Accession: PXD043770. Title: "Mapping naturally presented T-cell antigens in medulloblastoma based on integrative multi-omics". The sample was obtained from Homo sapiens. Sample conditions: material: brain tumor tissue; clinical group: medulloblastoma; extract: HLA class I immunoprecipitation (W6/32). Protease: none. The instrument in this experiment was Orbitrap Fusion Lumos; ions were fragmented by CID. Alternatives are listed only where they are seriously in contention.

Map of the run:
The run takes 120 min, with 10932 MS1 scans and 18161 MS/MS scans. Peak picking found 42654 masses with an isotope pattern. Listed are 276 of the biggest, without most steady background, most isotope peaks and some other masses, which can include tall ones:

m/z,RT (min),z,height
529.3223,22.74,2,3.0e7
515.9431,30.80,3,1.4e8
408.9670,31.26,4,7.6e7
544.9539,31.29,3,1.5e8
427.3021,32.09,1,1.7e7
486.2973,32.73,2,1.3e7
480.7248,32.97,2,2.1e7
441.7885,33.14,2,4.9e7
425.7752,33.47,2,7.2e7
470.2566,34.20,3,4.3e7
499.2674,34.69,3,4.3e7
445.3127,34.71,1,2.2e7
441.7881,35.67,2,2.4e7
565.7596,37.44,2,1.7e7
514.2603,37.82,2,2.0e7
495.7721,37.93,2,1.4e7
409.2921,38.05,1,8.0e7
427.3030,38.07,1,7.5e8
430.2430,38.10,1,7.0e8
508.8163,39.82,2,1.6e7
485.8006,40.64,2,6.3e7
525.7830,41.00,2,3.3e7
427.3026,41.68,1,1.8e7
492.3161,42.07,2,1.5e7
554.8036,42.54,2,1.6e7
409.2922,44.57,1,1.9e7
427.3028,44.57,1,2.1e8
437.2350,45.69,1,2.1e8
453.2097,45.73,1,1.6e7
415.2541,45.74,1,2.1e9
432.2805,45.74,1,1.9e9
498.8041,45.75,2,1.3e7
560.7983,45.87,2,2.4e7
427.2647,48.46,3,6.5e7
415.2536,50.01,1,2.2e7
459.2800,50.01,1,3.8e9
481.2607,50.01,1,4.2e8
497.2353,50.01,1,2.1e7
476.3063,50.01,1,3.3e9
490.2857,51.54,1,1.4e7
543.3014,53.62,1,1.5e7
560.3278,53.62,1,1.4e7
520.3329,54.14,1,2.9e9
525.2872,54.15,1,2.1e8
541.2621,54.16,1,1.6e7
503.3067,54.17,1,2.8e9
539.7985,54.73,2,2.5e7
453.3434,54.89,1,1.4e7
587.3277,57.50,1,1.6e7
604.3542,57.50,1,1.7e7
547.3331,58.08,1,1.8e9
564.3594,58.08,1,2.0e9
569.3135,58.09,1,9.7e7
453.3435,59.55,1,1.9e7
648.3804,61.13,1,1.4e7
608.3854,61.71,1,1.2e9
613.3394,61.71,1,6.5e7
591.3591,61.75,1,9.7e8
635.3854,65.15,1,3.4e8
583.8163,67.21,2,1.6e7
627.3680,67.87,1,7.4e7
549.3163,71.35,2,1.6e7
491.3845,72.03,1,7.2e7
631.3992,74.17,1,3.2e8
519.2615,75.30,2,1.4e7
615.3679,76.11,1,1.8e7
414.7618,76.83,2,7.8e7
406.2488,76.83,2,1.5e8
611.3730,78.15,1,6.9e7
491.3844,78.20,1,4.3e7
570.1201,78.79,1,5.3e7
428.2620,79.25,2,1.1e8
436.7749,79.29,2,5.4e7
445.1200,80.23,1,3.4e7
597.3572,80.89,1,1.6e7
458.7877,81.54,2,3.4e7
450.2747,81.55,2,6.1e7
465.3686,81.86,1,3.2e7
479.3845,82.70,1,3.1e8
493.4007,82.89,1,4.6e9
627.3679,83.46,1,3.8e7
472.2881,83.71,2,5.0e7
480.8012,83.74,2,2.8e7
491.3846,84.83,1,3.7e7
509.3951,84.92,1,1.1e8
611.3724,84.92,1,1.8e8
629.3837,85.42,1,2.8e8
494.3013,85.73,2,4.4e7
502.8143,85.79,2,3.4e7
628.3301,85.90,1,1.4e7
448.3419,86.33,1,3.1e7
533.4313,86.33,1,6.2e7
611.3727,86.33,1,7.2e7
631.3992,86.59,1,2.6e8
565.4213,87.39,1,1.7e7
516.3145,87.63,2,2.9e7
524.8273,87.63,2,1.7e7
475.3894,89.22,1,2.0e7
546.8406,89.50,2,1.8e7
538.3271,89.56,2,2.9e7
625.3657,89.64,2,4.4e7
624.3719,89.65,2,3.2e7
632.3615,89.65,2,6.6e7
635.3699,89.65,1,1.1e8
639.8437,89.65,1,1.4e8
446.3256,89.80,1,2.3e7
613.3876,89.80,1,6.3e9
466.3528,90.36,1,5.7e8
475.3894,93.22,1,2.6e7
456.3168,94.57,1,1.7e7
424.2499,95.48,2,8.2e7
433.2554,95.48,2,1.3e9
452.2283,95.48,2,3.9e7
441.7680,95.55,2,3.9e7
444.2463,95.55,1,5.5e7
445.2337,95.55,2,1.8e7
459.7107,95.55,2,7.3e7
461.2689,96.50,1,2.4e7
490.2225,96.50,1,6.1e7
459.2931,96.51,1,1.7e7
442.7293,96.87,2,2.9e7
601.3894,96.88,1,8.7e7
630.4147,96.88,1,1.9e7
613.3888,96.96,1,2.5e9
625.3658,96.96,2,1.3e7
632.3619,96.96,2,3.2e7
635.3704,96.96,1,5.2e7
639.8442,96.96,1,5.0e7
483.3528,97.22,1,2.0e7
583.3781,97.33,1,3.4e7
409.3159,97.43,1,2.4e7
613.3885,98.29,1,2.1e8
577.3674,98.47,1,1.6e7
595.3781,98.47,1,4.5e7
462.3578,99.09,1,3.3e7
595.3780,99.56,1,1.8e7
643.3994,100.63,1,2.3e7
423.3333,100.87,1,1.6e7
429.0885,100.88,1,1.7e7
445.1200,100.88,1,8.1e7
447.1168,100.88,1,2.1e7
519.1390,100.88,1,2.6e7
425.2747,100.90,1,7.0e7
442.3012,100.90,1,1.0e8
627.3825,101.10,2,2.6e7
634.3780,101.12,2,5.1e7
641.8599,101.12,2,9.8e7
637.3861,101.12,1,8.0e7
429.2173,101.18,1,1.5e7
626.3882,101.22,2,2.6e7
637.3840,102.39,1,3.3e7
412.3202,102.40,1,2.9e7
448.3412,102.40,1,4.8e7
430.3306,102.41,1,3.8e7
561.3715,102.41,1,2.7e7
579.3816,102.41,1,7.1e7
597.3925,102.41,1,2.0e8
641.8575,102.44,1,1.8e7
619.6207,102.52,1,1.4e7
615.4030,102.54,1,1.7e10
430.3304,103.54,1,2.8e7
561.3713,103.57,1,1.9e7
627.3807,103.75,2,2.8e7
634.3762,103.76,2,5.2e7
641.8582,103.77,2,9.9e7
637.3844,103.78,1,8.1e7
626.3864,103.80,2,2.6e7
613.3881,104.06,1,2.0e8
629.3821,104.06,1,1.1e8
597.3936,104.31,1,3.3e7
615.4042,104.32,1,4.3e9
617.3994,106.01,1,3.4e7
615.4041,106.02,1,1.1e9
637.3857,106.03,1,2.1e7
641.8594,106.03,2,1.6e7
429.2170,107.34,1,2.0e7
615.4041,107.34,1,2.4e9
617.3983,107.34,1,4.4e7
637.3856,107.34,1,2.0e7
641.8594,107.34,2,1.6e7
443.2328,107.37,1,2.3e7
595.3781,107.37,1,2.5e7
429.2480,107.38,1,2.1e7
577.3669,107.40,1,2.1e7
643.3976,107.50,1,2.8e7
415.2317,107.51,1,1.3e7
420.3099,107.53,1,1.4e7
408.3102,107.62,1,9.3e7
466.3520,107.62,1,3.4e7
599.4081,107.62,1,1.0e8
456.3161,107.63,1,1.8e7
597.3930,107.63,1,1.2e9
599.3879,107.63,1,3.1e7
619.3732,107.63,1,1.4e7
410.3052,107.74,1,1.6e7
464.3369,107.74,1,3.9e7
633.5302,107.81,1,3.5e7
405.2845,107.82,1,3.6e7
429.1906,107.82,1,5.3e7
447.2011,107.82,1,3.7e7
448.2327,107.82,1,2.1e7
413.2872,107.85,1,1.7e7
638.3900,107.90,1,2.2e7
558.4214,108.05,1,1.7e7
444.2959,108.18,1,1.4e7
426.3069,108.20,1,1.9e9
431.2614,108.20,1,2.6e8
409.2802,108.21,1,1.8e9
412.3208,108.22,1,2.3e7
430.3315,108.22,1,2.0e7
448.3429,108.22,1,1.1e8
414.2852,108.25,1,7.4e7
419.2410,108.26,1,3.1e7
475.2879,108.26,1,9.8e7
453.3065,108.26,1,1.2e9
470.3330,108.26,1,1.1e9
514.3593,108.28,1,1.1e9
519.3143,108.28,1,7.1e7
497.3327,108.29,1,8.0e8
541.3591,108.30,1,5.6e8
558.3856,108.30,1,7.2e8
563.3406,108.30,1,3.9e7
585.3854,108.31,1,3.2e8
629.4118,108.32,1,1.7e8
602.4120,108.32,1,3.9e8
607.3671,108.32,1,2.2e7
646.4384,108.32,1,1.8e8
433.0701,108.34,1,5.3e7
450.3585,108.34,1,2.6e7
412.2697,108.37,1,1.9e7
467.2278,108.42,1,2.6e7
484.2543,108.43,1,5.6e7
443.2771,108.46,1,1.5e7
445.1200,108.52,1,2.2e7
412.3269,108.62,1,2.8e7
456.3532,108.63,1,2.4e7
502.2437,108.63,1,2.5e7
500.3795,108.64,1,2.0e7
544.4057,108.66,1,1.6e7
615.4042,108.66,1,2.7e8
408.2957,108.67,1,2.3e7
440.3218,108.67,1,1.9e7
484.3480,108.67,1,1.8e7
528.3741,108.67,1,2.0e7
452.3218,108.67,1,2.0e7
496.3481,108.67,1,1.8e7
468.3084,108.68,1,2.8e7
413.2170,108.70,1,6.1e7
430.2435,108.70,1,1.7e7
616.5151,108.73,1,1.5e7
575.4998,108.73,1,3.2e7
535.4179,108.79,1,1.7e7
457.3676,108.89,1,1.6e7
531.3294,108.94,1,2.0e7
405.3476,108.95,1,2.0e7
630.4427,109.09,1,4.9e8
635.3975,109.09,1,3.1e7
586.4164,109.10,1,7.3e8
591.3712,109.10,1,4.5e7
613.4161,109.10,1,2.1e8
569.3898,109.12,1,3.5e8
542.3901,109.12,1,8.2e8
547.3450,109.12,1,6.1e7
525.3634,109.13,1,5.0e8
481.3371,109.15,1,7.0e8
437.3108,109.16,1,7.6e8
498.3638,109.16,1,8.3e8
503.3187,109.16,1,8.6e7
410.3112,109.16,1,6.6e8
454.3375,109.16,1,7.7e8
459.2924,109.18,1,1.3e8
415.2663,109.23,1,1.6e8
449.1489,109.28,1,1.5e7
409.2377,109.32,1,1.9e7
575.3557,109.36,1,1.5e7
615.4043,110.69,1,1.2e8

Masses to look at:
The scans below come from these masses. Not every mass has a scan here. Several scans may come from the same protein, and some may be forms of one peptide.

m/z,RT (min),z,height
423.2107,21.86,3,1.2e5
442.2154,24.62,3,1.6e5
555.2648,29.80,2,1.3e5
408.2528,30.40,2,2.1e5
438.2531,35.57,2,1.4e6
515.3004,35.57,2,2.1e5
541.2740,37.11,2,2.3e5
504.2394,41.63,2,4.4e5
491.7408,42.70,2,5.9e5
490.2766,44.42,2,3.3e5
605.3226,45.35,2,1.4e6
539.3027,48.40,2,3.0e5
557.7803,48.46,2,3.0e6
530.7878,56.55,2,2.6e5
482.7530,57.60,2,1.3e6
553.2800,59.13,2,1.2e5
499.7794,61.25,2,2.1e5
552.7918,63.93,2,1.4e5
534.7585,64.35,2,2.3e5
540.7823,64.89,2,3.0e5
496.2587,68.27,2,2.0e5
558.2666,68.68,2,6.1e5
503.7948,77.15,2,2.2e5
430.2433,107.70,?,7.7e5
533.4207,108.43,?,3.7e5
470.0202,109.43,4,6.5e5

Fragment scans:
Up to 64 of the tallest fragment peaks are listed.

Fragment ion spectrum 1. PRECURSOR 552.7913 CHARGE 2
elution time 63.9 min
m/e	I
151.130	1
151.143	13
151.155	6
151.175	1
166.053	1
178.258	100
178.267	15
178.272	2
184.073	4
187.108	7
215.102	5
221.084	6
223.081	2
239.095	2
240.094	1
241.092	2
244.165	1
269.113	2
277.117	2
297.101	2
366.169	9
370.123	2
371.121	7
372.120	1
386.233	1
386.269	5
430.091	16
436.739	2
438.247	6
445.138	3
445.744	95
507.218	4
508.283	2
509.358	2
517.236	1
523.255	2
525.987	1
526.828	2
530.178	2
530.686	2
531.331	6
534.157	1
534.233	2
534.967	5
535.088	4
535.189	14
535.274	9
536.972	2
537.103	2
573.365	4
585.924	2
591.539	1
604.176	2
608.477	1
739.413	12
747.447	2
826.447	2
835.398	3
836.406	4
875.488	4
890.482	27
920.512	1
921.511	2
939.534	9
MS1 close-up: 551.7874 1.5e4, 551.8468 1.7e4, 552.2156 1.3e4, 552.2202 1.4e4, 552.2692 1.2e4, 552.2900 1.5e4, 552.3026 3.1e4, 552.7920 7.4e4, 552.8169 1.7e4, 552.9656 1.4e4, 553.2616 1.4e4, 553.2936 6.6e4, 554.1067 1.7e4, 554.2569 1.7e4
Peptide call: DVPKWISIM(+15.99) (prob. 98%)
Protein: Annexin A2 (ANXA2, P07355) (or a close relative)
Labelled peaks: 166.053 -> y1, 187.108 -> a2, 215.102 -> b2, 366.169 -> y3, 436.739 -> y7-H2O++, 445.744 -> y7++, 739.413 -> b6, 826.447 -> b7, 890.482 -> y7, 921.511 -> b8-H2O, 939.534 -> b8

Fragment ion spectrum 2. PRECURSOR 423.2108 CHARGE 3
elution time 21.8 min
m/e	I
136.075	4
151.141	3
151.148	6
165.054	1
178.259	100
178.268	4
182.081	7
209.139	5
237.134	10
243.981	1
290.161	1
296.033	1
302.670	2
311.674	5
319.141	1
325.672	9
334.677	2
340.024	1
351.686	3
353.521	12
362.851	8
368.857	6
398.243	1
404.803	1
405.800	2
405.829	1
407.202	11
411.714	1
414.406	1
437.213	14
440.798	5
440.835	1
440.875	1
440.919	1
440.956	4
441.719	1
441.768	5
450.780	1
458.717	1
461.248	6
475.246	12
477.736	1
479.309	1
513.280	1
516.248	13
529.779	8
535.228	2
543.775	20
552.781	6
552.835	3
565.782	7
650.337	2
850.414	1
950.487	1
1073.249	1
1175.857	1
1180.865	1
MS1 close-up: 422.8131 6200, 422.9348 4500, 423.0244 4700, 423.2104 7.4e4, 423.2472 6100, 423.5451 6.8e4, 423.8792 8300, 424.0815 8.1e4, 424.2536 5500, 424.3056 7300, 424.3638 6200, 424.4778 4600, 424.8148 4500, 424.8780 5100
Peptide call: HVAEERNIHY (prob. 99%)
Protein: 1-phosphatidylinositol 4,5-bisphosphate phosphodiesterase beta-4 (PLCB4, Q15147)
Labelled peaks: 136.075 -> immonium Y, 182.081 -> y1, 209.139 -> a2, 237.134 -> b2, 290.161 -> b3-H2O, 319.141 -> y2, 351.686 -> y5++, 407.202 -> y6-H2O++, 437.213 -> b4, 475.246 -> b8++, 513.280 -> internal ERNI, 516.248 -> y8++, 543.775 -> b9++, 565.782 -> y9++

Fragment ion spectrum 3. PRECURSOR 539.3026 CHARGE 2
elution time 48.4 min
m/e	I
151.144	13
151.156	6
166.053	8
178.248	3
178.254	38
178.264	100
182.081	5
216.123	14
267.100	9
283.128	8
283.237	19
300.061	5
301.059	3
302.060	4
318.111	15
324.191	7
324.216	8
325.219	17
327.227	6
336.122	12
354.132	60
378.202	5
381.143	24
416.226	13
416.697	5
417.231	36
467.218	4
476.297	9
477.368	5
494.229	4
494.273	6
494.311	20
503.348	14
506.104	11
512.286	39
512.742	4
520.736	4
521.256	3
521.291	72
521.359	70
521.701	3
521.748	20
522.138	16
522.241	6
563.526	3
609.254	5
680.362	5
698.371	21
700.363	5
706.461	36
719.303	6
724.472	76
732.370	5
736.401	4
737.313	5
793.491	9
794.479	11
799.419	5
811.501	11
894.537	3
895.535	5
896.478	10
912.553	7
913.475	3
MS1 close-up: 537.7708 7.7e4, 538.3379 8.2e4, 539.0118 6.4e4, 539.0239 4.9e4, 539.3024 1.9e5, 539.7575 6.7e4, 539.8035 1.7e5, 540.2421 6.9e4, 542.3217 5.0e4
Peptide call: EVIRILSTM(+15.99) (prob. 99%)
Protein: Acetyl-CoA carboxylase 1 (ACACA, Q13085)
Labelled peaks: 166.053 -> y1, 267.100 -> y2, 324.191 -> b3-H2O, 336.122 -> y3-H2O, 354.132 -> y3, 467.218 -> y4, 706.461 -> b6-H2O, 724.472 -> b6, 736.401 -> y6, 793.491 -> b7-H2O, 794.479 -> b7-NH3, 811.501 -> b7, 894.537 -> b8-H2O, 912.553 -> b8
Another precursor seems to contribute: EVIQDLTNM(+15.99), charge 2, m/z 539.76; its peaks: 381.143 -> y3, 494.229 -> y4, 609.254 -> y5, 698.371 -> b6, 737.313 -> y6, 799.419 -> b7

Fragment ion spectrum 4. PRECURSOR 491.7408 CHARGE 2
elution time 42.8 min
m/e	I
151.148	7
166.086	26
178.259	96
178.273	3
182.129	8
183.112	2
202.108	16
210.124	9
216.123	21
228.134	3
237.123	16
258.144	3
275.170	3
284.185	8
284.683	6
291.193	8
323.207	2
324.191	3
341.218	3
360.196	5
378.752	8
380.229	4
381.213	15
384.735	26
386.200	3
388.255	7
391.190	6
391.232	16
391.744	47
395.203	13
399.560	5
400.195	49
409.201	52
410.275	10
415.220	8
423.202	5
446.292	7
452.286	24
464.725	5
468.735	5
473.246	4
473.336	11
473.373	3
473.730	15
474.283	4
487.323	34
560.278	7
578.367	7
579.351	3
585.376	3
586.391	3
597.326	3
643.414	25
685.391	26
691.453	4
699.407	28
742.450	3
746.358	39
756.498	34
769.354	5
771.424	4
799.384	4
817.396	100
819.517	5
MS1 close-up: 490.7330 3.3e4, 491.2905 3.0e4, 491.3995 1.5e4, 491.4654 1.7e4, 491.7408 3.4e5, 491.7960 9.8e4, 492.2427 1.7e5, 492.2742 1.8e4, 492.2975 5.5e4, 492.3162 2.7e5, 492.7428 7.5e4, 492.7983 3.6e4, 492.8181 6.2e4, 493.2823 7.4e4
Peptide call: GRTGTSWAF (prob. 99%)
Protein: Sodium/potassium-transporting ATPase subunit beta-2 (ATP1B2, P14415)
Labelled peaks: 166.086 -> y1, 237.123 -> y2, 400.195 -> b8-H2O++, 409.201 -> b8++, 423.202 -> y3, 473.246 -> b5, 560.278 -> b6, 746.358 -> b7, 769.354 -> y7, 799.384 -> b8-H2O, 817.396 -> b8

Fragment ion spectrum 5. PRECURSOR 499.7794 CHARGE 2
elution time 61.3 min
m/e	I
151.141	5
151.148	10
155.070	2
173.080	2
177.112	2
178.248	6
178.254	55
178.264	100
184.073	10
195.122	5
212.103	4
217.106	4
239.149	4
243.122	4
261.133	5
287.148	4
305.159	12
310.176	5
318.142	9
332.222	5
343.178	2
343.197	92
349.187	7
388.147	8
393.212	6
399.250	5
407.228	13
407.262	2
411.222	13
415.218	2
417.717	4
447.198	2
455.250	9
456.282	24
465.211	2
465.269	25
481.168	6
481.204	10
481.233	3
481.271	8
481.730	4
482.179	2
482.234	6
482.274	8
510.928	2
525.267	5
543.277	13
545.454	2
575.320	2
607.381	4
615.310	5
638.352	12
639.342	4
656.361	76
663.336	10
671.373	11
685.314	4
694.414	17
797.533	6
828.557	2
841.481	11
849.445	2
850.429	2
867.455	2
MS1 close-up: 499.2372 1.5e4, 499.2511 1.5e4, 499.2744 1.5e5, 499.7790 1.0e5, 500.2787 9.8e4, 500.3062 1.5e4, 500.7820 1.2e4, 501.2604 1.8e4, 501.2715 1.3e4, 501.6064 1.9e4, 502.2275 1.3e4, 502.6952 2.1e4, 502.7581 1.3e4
Peptide call: EVVSQIPNL (prob. 99%)
Protein: Zinc finger protein 669 (ZNF669, Q96BR6)
Labelled peaks: 310.176 -> b3-H2O, 343.197 -> y3, 415.218 -> b4, 456.282 -> y4, 525.267 -> b5-H2O, 543.277 -> b5, 638.352 -> b6-H2O, 656.361 -> b6, 671.373 -> y6, 849.445 -> b8-H2O, 850.429 -> b8-NH3, 867.455 -> b8

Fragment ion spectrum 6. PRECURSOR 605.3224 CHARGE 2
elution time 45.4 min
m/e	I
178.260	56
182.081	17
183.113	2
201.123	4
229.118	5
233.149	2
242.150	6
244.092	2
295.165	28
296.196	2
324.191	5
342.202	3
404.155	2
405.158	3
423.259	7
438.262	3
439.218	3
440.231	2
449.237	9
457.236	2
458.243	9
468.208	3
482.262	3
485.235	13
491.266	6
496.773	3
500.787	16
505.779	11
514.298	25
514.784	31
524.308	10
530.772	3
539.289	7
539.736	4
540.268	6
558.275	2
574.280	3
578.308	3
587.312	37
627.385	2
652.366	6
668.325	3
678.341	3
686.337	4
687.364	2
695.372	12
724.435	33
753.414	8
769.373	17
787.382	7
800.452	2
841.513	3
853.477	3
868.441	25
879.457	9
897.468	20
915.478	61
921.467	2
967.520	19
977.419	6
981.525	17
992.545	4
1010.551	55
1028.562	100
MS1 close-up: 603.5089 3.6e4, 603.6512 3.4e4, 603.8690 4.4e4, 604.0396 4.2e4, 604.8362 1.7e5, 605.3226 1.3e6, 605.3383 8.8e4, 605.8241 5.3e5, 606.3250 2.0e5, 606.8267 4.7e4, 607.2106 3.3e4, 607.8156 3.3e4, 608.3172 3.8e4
Peptide call: EVIDTQTKLY (prob. 99%)
Protein: SNF-related serine/threonine-protein kinase (SNRK, Q9NRH2)
Labelled peaks: 182.081 -> y1, 201.123 -> a2, 229.118 -> b2, 295.165 -> y2, 324.191 -> b3-H2O, 342.202 -> b3, 423.259 -> y3, 439.218 -> b4-H2O, 449.237 -> b8-H2O++, 458.243 -> b8++, 482.262 -> y8-H2O++, 491.266 -> y8++, 505.779 -> b9-H2O++, 514.784 -> b9++, 524.308 -> y4, 540.268 -> b5-H2O, 558.275 -> b5, 652.366 -> y5, 668.325 -> b6-H2O, 686.337 -> b6, 753.414 -> y6, 769.373 -> b7-H2O, 787.382 -> b7, 868.441 -> y7, 897.468 -> b8-H2O, 915.478 -> b8, 981.525 -> y8, 1010.551 -> b9-H2O, 1028.562 -> b9
Another precursor seems to contribute: LQNEPLPERL, charge 2, m/z 604.84; its peaks: 242.150 -> b2, 485.235 -> b4, 514.298 -> y4, 627.385 -> y5, 695.372 -> b6, 724.435 -> y6, 853.477 -> y7, 921.467 -> b8, 967.520 -> y8

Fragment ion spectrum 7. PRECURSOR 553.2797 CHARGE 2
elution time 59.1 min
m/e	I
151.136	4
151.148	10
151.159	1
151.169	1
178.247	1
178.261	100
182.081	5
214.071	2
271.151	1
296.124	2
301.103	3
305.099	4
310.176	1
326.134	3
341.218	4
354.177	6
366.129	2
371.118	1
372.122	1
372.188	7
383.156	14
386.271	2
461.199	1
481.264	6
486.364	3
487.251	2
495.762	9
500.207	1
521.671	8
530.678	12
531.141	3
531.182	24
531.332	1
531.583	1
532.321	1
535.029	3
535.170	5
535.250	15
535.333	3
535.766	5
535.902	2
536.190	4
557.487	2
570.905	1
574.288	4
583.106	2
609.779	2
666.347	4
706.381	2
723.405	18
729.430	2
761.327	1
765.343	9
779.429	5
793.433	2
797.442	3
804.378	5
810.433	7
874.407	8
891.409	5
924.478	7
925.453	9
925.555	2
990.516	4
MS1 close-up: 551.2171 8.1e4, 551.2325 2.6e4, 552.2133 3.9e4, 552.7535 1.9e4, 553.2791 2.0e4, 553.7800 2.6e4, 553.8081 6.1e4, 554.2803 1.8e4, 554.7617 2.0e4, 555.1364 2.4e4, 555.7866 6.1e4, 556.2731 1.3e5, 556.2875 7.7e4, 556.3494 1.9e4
Peptide call: QVIGPDLSNY (prob. 90%)
Protein: DCN1-like protein 3 (DCUN1D3, Q8IWE4)
Labelled peaks: 182.081 -> y1, 296.124 -> y2, 341.218 -> b3, 366.129 -> y3-NH3, 383.156 -> y3, 706.381 -> b7-NH3, 723.405 -> b7, 765.343 -> y7, 810.433 -> b8, 924.478 -> b9

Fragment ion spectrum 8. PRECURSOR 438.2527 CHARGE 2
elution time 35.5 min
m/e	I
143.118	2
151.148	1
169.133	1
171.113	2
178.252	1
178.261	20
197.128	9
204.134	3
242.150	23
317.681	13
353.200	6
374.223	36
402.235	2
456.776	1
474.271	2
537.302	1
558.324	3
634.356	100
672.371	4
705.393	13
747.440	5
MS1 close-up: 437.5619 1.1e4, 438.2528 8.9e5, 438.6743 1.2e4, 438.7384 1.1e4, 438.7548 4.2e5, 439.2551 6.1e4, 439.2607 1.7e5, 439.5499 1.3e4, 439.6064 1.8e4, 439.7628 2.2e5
Peptide call: GALPYAVGK (prob. 99%)
Protein: Cleavage and polyadenylation specificity factor subunit 2 (CPSF2, Q9P2I0)
Labelled peaks: 143.118 -> internal AV-CO, 171.113 -> internal AV, 204.134 -> y2, 242.150 -> b3, 317.681 -> y6++, 374.223 -> y7++, 537.302 -> y5, 634.356 -> y6, 672.371 -> b7, 747.440 -> y7

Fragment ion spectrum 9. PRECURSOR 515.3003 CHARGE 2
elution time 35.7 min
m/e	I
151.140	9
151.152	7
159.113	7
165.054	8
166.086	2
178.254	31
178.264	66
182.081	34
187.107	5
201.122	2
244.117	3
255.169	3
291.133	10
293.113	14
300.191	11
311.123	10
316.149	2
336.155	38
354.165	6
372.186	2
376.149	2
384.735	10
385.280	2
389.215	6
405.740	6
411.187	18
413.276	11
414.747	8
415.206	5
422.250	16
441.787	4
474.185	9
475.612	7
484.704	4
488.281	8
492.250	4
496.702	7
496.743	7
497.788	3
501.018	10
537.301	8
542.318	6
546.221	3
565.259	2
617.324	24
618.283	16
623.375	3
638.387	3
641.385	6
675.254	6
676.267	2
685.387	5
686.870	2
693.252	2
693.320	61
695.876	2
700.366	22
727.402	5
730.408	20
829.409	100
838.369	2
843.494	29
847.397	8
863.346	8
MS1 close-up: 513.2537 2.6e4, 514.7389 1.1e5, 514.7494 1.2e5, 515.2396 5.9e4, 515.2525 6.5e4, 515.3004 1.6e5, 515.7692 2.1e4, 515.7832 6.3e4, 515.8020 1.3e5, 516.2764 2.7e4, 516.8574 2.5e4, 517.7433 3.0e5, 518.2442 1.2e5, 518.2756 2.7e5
Peptide call: SVLIEVQNK (prob. 99%)
Protein: Fasciculation and elongation protein zeta-2 (FEZ2, Q9UHY8)
Labelled peaks: 159.113 -> a2, 187.107 -> b2, 300.191 -> b3, 372.186 -> y3-NH3, 385.280 -> a4, 389.215 -> y3, 413.276 -> b4, 422.250 -> y7++, 488.281 -> y4, 542.318 -> b5, 617.324 -> y5, 623.375 -> b6-H2O, 641.385 -> b6, 730.408 -> y6, 843.494 -> y7
Another precursor seems to contribute: TAYPGQTQY, charge 2, m/z 514.74; its peaks: 182.081 -> y1, 336.155 -> b3, 411.187 -> y3, 618.283 -> b6, 693.320 -> y6, 847.397 -> b8

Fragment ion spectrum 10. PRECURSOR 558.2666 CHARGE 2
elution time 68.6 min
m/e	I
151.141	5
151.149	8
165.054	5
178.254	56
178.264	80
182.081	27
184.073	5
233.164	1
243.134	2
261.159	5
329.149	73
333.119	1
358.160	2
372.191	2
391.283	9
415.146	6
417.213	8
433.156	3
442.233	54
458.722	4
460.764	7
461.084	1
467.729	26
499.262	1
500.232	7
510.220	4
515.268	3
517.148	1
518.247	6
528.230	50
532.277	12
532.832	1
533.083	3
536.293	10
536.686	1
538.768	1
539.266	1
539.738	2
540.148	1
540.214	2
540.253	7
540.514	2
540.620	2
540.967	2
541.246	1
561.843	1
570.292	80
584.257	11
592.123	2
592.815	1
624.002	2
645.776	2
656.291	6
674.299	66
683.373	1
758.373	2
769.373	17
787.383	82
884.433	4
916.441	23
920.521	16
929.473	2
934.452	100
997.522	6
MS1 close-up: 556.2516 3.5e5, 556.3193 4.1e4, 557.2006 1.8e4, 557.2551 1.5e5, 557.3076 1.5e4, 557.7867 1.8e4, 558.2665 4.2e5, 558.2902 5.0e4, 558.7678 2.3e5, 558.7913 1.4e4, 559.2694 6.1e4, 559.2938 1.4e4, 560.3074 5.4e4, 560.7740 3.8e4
Peptide call: ETSDIQIFY (prob. 99%)
Protein: Antiviral innate immune response receptor RIG-I (RIGI, O95786)
Labelled peaks: 182.081 -> y1, 233.164 -> internal IF-CO, 261.159 -> internal IF, 329.149 -> y2, 415.146 -> b4-H2O, 433.156 -> b4, 442.233 -> y3, 528.230 -> b5-H2O, 570.292 -> y4, 656.291 -> b6-H2O, 674.299 -> b6, 683.373 -> y5, 769.373 -> b7-H2O, 787.383 -> b7, 916.441 -> b8-H2O, 934.452 -> b8

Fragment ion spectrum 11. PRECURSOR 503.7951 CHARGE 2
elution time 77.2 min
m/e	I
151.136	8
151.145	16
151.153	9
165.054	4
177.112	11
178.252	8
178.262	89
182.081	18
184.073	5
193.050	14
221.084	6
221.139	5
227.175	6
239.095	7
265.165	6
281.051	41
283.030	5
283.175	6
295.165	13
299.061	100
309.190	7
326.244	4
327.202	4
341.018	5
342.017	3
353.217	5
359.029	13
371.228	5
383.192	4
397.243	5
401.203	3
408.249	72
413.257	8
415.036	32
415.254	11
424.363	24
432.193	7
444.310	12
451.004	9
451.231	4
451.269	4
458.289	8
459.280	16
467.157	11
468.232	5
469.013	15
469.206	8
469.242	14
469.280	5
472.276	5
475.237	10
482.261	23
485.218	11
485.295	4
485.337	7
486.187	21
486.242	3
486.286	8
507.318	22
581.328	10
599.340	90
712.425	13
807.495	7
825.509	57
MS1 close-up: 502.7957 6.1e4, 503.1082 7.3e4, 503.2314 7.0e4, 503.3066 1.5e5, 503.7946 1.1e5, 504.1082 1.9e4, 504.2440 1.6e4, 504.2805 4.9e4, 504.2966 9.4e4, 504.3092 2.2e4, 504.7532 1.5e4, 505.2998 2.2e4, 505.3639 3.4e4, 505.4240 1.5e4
Peptide call: EVTAVVLLY (prob. 99%)
Protein: Tyrosine-protein kinase ABL2 (ABL2, P42684)
Labelled peaks: 182.081 -> y1, 295.165 -> y2, 326.244 -> internal VLL, 371.228 -> internal VTAV, 383.192 -> b4-H2O, 401.203 -> b4, 408.249 -> y3, 482.261 -> b5-H2O, 507.318 -> y4, 581.328 -> b6-H2O, 599.340 -> b6, 712.425 -> b7, 807.495 -> b8-H2O, 825.509 -> b8

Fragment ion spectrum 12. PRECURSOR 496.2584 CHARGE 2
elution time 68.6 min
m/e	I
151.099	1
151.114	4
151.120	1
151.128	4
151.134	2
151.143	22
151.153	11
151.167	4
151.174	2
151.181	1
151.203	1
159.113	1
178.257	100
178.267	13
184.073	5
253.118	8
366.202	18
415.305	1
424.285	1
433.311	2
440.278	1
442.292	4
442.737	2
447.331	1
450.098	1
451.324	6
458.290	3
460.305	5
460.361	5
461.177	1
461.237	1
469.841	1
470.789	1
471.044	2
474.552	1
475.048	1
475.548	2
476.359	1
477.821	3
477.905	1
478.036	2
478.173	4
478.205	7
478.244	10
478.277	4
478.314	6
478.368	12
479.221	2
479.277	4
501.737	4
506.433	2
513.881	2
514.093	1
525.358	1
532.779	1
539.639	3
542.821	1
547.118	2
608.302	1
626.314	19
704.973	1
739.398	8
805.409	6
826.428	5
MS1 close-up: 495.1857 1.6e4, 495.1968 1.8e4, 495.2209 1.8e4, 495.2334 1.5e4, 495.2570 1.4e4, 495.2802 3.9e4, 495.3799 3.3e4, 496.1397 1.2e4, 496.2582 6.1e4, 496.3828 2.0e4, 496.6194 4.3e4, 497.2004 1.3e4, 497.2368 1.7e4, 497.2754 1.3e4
Peptide call: SVPENVLSF (prob. 99%)
Protein: Serine--tRNA ligase, cytoplasmic (SARS1, P49591)
Labelled peaks: 159.113 -> a2, 253.118 -> y2, 366.202 -> y3, 608.302 -> b6-H2O, 626.314 -> b6, 739.398 -> b7, 805.409 -> y7, 826.428 -> b8

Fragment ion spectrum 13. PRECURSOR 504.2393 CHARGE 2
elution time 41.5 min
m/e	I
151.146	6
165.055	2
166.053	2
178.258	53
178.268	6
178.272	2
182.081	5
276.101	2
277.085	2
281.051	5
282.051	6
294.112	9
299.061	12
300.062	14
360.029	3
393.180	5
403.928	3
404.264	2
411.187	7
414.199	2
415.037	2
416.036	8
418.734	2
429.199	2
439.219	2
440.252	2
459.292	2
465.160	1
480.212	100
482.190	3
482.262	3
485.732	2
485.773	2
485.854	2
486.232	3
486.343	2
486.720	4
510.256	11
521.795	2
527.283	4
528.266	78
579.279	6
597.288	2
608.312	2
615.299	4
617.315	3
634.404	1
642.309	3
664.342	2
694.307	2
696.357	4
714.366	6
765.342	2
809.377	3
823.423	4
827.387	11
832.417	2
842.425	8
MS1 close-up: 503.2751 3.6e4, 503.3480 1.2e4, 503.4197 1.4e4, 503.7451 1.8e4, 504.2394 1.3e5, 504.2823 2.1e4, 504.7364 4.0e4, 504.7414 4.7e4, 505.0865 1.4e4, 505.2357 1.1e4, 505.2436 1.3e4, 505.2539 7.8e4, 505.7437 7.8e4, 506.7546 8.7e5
Peptide call: EIADVSVQM(+15.99) (prob. 99%)
Protein: Protein ILRUN (ILRUN, Q9H6K1)
Labelled peaks: 166.053 -> y1, 276.101 -> y2-H2O, 277.085 -> y2-NH3, 294.112 -> y2, 393.180 -> y3, 411.187 -> b4-H2O, 429.199 -> b4, 480.212 -> y4, 510.256 -> b5-H2O, 528.266 -> b5, 579.279 -> y5, 597.288 -> b6-H2O, 615.299 -> b6, 694.307 -> y6, 696.357 -> b7-H2O, 714.366 -> b7, 765.342 -> y7, 842.425 -> b8
Another precursor seems to contribute: QVADIDGQY, charge 2, m/z 504.73; its peaks: 182.081 -> y1, 414.199 -> b4, 482.190 -> y4, 527.283 -> b5, 642.309 -> b6, 827.387 -> b8

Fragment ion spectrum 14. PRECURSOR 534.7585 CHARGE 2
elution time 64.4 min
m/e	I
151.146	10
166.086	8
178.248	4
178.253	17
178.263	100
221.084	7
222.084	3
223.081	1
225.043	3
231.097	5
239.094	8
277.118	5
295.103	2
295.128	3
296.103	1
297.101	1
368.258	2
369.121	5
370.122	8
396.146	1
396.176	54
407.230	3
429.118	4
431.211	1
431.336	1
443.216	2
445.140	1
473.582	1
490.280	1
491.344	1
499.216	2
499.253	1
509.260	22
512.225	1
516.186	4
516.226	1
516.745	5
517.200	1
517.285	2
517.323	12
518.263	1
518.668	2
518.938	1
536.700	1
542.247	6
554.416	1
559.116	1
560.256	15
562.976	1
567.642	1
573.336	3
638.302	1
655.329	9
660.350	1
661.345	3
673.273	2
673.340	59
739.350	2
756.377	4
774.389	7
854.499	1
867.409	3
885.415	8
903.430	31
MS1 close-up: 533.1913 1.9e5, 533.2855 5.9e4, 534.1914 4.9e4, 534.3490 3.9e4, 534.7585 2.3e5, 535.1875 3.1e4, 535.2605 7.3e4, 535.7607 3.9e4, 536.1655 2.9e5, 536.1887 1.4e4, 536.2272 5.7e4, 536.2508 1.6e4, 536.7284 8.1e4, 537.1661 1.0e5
Peptide call: ETVTELTEF (prob. 99%)
Protein: Peroxisome proliferator-activated receptor alpha (PPARA, Q07869)
Labelled peaks: 166.086 -> y1, 231.097 -> b2, 277.118 -> y2-H2O, 295.128 -> y2, 396.176 -> y3, 431.211 -> b4, 509.260 -> y4, 542.247 -> b5-H2O, 560.256 -> b5, 638.302 -> y5, 655.329 -> b6-H2O, 673.340 -> b6, 739.350 -> y6, 756.377 -> b7-H2O, 774.389 -> b7, 885.415 -> b8-H2O, 903.430 -> b8

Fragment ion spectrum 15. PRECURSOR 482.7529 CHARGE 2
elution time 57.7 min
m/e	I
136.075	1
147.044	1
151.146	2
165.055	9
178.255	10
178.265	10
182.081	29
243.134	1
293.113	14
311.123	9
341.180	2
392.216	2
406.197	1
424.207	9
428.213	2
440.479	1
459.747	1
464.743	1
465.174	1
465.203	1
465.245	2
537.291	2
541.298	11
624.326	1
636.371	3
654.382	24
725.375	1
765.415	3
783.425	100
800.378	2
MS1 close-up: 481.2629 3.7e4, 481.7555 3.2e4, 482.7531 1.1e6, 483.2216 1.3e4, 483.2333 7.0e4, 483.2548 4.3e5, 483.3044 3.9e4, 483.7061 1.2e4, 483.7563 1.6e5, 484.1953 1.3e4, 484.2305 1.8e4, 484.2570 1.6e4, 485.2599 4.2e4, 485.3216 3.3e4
Peptide call: APATSILEY (prob. 99%)
Protein: KH domain-containing RNA-binding protein QKI (QKI, Q96PU8)
Labelled peaks: 136.075 -> immonium Y, 182.081 -> y1, 243.134 -> internal LE, 293.113 -> y2-H2O, 311.123 -> y2, 341.180 -> b4, 406.197 -> y3-H2O, 424.207 -> y3, 428.213 -> b5, 537.291 -> y4, 541.298 -> b6, 624.326 -> y5, 636.371 -> b7-H2O, 654.382 -> b7, 725.375 -> y6, 765.415 -> b8-H2O, 783.425 -> b8

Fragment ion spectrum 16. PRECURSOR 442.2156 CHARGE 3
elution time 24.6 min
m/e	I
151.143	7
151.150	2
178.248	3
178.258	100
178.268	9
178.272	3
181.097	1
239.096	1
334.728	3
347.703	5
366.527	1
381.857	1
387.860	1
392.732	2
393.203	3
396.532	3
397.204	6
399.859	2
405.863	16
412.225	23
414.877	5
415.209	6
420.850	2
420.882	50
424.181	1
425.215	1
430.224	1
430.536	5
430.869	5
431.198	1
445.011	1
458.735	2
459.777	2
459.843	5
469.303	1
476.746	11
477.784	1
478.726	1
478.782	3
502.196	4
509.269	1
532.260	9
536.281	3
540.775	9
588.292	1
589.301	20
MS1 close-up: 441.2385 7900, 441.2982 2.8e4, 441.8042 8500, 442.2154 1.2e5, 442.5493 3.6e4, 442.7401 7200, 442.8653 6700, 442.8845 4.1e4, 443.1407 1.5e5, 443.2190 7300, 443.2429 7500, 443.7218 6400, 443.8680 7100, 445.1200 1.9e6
Peptide call: M(+15.99)PQEERLSRY (prob. 99%)
Protein: Spliceosome RNA helicase DDX39B (DDX39B, Q13838)
Labelled peaks: 181.097 -> b2-CH4SO, 347.703 -> y5++, 393.203 -> y9+++, 412.225 -> y6++, 420.882 -> parent-CH4SO+++, 425.215 -> y3, 476.746 -> y7++, 502.196 -> b4, 532.260 -> y8-NH3++, 540.775 -> y8++, 589.301 -> y9++

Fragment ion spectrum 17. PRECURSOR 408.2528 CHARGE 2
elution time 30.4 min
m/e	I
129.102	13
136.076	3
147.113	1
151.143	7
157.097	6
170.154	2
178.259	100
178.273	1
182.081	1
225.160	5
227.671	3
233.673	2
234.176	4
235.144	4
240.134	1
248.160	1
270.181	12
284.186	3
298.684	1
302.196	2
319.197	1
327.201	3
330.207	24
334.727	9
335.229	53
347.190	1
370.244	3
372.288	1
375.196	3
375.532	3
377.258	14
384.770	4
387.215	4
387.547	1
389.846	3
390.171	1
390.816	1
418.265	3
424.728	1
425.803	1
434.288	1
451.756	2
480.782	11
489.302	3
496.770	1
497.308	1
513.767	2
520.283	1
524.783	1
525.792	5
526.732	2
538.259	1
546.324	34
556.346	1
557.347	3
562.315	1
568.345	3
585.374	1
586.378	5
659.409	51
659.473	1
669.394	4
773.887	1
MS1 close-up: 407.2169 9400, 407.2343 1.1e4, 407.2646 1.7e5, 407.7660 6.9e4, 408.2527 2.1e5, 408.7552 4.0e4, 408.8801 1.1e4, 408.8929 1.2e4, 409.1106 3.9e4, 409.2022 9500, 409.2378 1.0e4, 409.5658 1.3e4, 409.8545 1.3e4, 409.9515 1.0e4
Peptide call: GVLGAVATK (prob. 99%)
Protein: KH domain-containing RNA-binding protein QKI (QKI, Q96PU8)
Labelled peaks: 129.102 -> a2, 147.113 -> y1, 157.097 -> b2, 248.160 -> y2, 270.181 -> b3, 319.197 -> y3, 327.201 -> b4, 330.207 -> y7++, 418.265 -> y4, 489.302 -> y5, 497.308 -> b6, 546.324 -> y6, 568.345 -> b7, 659.409 -> y7, 669.394 -> b8

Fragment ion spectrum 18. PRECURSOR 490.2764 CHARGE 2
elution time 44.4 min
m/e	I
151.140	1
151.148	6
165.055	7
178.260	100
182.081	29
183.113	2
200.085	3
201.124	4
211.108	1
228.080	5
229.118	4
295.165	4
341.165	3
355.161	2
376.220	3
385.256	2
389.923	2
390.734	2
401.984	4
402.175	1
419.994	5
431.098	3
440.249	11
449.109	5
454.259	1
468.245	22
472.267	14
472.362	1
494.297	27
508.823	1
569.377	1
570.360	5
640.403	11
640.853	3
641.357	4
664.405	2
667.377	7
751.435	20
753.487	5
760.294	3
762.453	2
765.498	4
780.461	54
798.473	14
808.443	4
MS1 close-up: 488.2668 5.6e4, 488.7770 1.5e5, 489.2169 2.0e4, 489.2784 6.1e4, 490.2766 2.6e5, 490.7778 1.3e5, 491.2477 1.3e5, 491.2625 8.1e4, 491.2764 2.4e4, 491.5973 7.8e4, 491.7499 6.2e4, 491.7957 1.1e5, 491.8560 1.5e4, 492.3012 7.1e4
Peptide call: EVSGIKALY (prob. 99%)
Protein: Lamin-B2 (LMNB2, Q03252)
Labelled peaks: 182.081 -> y1, 201.124 -> a2, 211.108 -> b2-H2O, 229.118 -> b2, 295.165 -> y2, 355.161 -> b4-H2O, 376.220 -> y7++, 390.734 -> b8-H2O++, 468.245 -> b5-H2O, 494.297 -> y4, 664.405 -> y6, 667.377 -> b7-H2O, 751.435 -> y7, 780.461 -> b8-H2O, 798.473 -> b8

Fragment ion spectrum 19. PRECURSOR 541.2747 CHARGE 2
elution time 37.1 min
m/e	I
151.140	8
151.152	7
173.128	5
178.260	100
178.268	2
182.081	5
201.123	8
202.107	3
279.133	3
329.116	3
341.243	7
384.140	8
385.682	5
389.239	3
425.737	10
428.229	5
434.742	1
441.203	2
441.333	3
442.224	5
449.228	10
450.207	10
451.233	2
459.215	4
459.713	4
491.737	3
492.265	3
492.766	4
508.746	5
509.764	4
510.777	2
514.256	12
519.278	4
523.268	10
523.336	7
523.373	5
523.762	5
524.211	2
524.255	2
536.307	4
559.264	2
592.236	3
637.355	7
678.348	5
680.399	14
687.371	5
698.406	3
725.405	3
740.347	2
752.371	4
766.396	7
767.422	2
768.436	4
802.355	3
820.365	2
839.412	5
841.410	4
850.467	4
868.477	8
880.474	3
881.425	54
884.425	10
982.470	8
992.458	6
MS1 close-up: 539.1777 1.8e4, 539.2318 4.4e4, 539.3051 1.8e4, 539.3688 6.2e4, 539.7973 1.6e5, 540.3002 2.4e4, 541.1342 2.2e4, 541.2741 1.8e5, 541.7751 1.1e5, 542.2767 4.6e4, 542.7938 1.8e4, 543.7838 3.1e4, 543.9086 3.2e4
Peptide call: VTDETFLEK (prob. 99%)
Protein: Unconventional myosin-Ib (MYO1B, O43795)
Labelled peaks: 173.128 -> a2, 201.123 -> b2, 389.239 -> y3, 491.737 -> y8++, 519.278 -> y4-NH3, 536.307 -> y4, 637.355 -> y5, 766.396 -> y6, 881.425 -> y7, 982.470 -> y8

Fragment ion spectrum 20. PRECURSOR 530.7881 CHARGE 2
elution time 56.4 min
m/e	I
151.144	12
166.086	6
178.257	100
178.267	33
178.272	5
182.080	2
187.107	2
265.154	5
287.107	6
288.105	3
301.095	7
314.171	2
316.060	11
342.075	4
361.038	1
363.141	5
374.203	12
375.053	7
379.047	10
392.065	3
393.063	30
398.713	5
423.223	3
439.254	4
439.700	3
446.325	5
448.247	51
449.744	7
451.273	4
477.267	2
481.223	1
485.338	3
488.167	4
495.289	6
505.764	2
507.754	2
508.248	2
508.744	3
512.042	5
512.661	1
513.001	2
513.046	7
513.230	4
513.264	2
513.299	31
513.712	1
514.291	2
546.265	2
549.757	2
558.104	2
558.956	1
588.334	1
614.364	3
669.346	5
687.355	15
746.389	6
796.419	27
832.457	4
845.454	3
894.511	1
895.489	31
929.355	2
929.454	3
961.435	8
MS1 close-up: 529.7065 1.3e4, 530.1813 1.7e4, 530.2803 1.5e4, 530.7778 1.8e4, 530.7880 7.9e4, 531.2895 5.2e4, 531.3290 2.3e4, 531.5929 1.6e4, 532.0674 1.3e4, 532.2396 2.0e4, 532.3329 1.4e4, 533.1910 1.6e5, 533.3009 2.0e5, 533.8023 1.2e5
Peptide call: DLKPENVVF (prob. 70%) or VPELTQQVF (prob. 5%)
Protein: SNF-related serine/threonine-protein kinase (SNRK, Q9NRH2), if the peptide is right
Labelled peaks under the best match: 166.086 -> y1, 265.154 -> y2, 398.713 -> b7++, 448.247 -> b8++, 796.419 -> b7, 832.457 -> y7, 895.489 -> b8
Another precursor seems to contribute: ETIETINQL, charge 2, m/z 530.78; its peaks: 374.203 -> y3, 588.334 -> y5, 687.355 -> b6, 929.454 -> b8

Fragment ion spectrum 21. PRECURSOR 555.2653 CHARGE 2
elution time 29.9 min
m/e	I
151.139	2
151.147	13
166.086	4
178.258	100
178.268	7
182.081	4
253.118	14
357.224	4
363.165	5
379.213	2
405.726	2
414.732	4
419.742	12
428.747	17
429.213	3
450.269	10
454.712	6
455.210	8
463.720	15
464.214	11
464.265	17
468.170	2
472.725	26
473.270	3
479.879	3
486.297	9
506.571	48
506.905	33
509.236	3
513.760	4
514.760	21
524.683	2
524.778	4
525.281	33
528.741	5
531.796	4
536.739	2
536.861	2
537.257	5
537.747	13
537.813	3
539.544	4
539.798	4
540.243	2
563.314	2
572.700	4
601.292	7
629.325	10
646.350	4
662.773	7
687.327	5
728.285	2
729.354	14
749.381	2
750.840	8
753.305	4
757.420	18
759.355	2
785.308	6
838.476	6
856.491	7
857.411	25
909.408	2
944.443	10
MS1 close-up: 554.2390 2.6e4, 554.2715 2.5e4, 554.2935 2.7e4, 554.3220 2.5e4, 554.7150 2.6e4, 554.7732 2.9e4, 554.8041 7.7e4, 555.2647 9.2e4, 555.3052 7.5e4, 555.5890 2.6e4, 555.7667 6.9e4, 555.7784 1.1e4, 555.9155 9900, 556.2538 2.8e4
Peptide call: SLREDQQSF (prob. 95%)
Protein: Linker for activation of T-cells family member 2 (LAT2, Q9GZY6)
Labelled peaks: 166.086 -> y1, 253.118 -> y2, 357.224 -> b3, 363.165 -> y3-H2O, 429.213 -> b7++, 455.210 -> y7++, 463.720 -> b8-H2O++, 464.214 -> b8-NH3++, 472.725 -> b8++, 509.236 -> y4, 601.292 -> b5, 729.354 -> b6, 753.305 -> y6, 857.411 -> b7, 909.408 -> y7, 944.443 -> b8

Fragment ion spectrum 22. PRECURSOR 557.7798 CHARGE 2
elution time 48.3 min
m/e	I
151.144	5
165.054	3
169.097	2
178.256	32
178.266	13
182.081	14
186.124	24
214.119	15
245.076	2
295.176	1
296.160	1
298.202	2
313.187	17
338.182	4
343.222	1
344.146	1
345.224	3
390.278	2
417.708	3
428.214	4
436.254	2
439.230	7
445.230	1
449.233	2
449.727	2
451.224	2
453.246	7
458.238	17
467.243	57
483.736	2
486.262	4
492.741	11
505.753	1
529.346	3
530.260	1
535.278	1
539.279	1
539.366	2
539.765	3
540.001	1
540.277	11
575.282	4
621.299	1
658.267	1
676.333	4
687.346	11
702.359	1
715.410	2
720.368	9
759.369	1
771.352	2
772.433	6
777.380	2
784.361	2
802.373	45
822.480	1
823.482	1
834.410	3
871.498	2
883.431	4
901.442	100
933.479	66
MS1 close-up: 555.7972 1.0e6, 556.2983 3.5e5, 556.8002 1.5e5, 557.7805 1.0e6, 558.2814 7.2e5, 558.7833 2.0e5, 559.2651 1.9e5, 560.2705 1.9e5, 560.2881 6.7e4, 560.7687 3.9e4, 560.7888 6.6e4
Peptide call: NVVDFTTRY (prob. 99%)
Protein: Glutamate receptor ionotropic, delta-2 (GRID2, O43424)
Labelled peaks: 182.081 -> y1, 186.124 -> a2, 214.119 -> b2, 295.176 -> b3-H2O, 296.160 -> b3-NH3, 313.187 -> b3, 338.182 -> y2, 428.214 -> b4, 439.230 -> y3, 451.224 -> y7++, 458.238 -> b8-H2O++, 467.243 -> b8++, 540.277 -> y4, 575.282 -> b5, 676.333 -> b6, 687.346 -> y5, 759.369 -> b7-H2O, 777.380 -> b7, 784.361 -> y6-H2O, 802.373 -> y6, 883.431 -> y7-H2O, 901.442 -> y7, 933.479 -> b8

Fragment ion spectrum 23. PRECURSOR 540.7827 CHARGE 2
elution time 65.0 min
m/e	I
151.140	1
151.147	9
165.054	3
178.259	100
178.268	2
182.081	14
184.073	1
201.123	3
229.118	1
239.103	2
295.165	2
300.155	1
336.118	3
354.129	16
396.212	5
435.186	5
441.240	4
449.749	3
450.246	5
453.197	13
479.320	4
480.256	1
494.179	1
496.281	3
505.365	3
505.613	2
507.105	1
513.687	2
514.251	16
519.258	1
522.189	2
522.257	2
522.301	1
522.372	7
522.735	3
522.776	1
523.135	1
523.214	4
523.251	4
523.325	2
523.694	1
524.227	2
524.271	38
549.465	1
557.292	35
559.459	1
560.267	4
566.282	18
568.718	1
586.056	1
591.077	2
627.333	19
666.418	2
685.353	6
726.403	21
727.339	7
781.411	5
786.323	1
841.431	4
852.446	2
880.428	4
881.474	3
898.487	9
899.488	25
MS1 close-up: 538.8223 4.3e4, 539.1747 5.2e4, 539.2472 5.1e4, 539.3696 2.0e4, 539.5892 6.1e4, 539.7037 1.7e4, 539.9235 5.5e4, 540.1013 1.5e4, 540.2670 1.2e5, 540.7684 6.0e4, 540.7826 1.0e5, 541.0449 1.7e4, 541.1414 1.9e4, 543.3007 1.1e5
Peptide call: DIATGVQTLY (prob. 99%)
Protein: Antiviral innate immune response receptor RIG-I (RIGI, O95786)
Labelled peaks: 182.081 -> y1, 201.123 -> a2, 229.118 -> b2, 295.165 -> y2, 300.155 -> b3, 396.212 -> y3, 524.271 -> y4, 557.292 -> b6, 685.353 -> b7, 781.411 -> y7, 852.446 -> y8, 881.474 -> b9-H2O, 899.488 -> b9
Another precursor seems to contribute: EVADVLVDGY, charge 2, m/z 540.27; its peaks: 239.103 -> y2, 354.129 -> y3, 453.197 -> y4, 514.251 -> b5, 566.282 -> y5, 627.333 -> b6, 726.403 -> b7, 841.431 -> b8

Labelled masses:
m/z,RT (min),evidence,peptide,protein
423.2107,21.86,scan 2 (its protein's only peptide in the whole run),HVAEERNIHY,PLCB4 (rests on one peptide)
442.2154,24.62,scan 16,M(+15.99)PQEERLSRY,DDX39B
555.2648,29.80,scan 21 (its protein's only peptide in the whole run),SLREDQQSF,LAT2 (rests on one peptide)
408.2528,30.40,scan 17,GVLGAVATK,QKI
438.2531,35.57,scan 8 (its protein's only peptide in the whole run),GALPYAVGK,CPSF2 (rests on one peptide)
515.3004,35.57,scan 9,SVLIEVQNK,FEZ2
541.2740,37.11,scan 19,VTDETFLEK,MYO1B
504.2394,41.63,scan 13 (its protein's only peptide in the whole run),EIADVSVQM(+15.99),ILRUN (rests on one peptide)
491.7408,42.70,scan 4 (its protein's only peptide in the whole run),GRTGTSWAF,ATP1B2 (rests on one peptide)
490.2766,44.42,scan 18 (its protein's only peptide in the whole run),EVSGIKALY,LMNB2 (rests on one peptide)
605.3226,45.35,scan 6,EVIDTQTKLY,SNRK
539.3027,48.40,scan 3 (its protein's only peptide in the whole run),EVIRILSTM(+15.99),ACACA (rests on one peptide)
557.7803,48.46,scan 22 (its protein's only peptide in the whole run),NVVDFTTRY,GRID2 (rests on one peptide)
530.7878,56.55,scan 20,DLKPENVVF (uncertain),"SNRK, if the peptide is right"
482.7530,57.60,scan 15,APATSILEY,QKI
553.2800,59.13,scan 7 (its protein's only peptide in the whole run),QVIGPDLSNY,DCUN1D3 (rests on one peptide)
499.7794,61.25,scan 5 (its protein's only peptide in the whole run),EVVSQIPNL,ZNF669 (rests on one peptide)
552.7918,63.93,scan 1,DVPKWISIM(+15.99),ANXA2 (or a close relative)
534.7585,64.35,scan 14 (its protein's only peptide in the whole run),ETVTELTEF,PPARA (rests on one peptide)
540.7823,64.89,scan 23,DIATGVQTLY,RIGI
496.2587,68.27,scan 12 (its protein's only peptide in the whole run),SVPENVLSF,SARS1 (rests on one peptide)
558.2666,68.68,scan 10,ETSDIQIFY,RIGI
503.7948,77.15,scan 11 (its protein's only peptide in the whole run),EVTAVVLLY,ABL2 (rests on one peptide)
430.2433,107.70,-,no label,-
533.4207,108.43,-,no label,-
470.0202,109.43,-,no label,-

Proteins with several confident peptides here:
- Scans 10 and 23: 2 peptides of Antiviral innate immune response receptor RIG-I (RIGI, O95786). These scans cover residues 205-213 and 896-905 of its 925 residues.
- Scans 15 and 17: 2 peptides of KH domain-containing RNA-binding protein QKI (QKI, Q96PU8). These scans cover residues 295-303 and 309-317 of its 341 residues.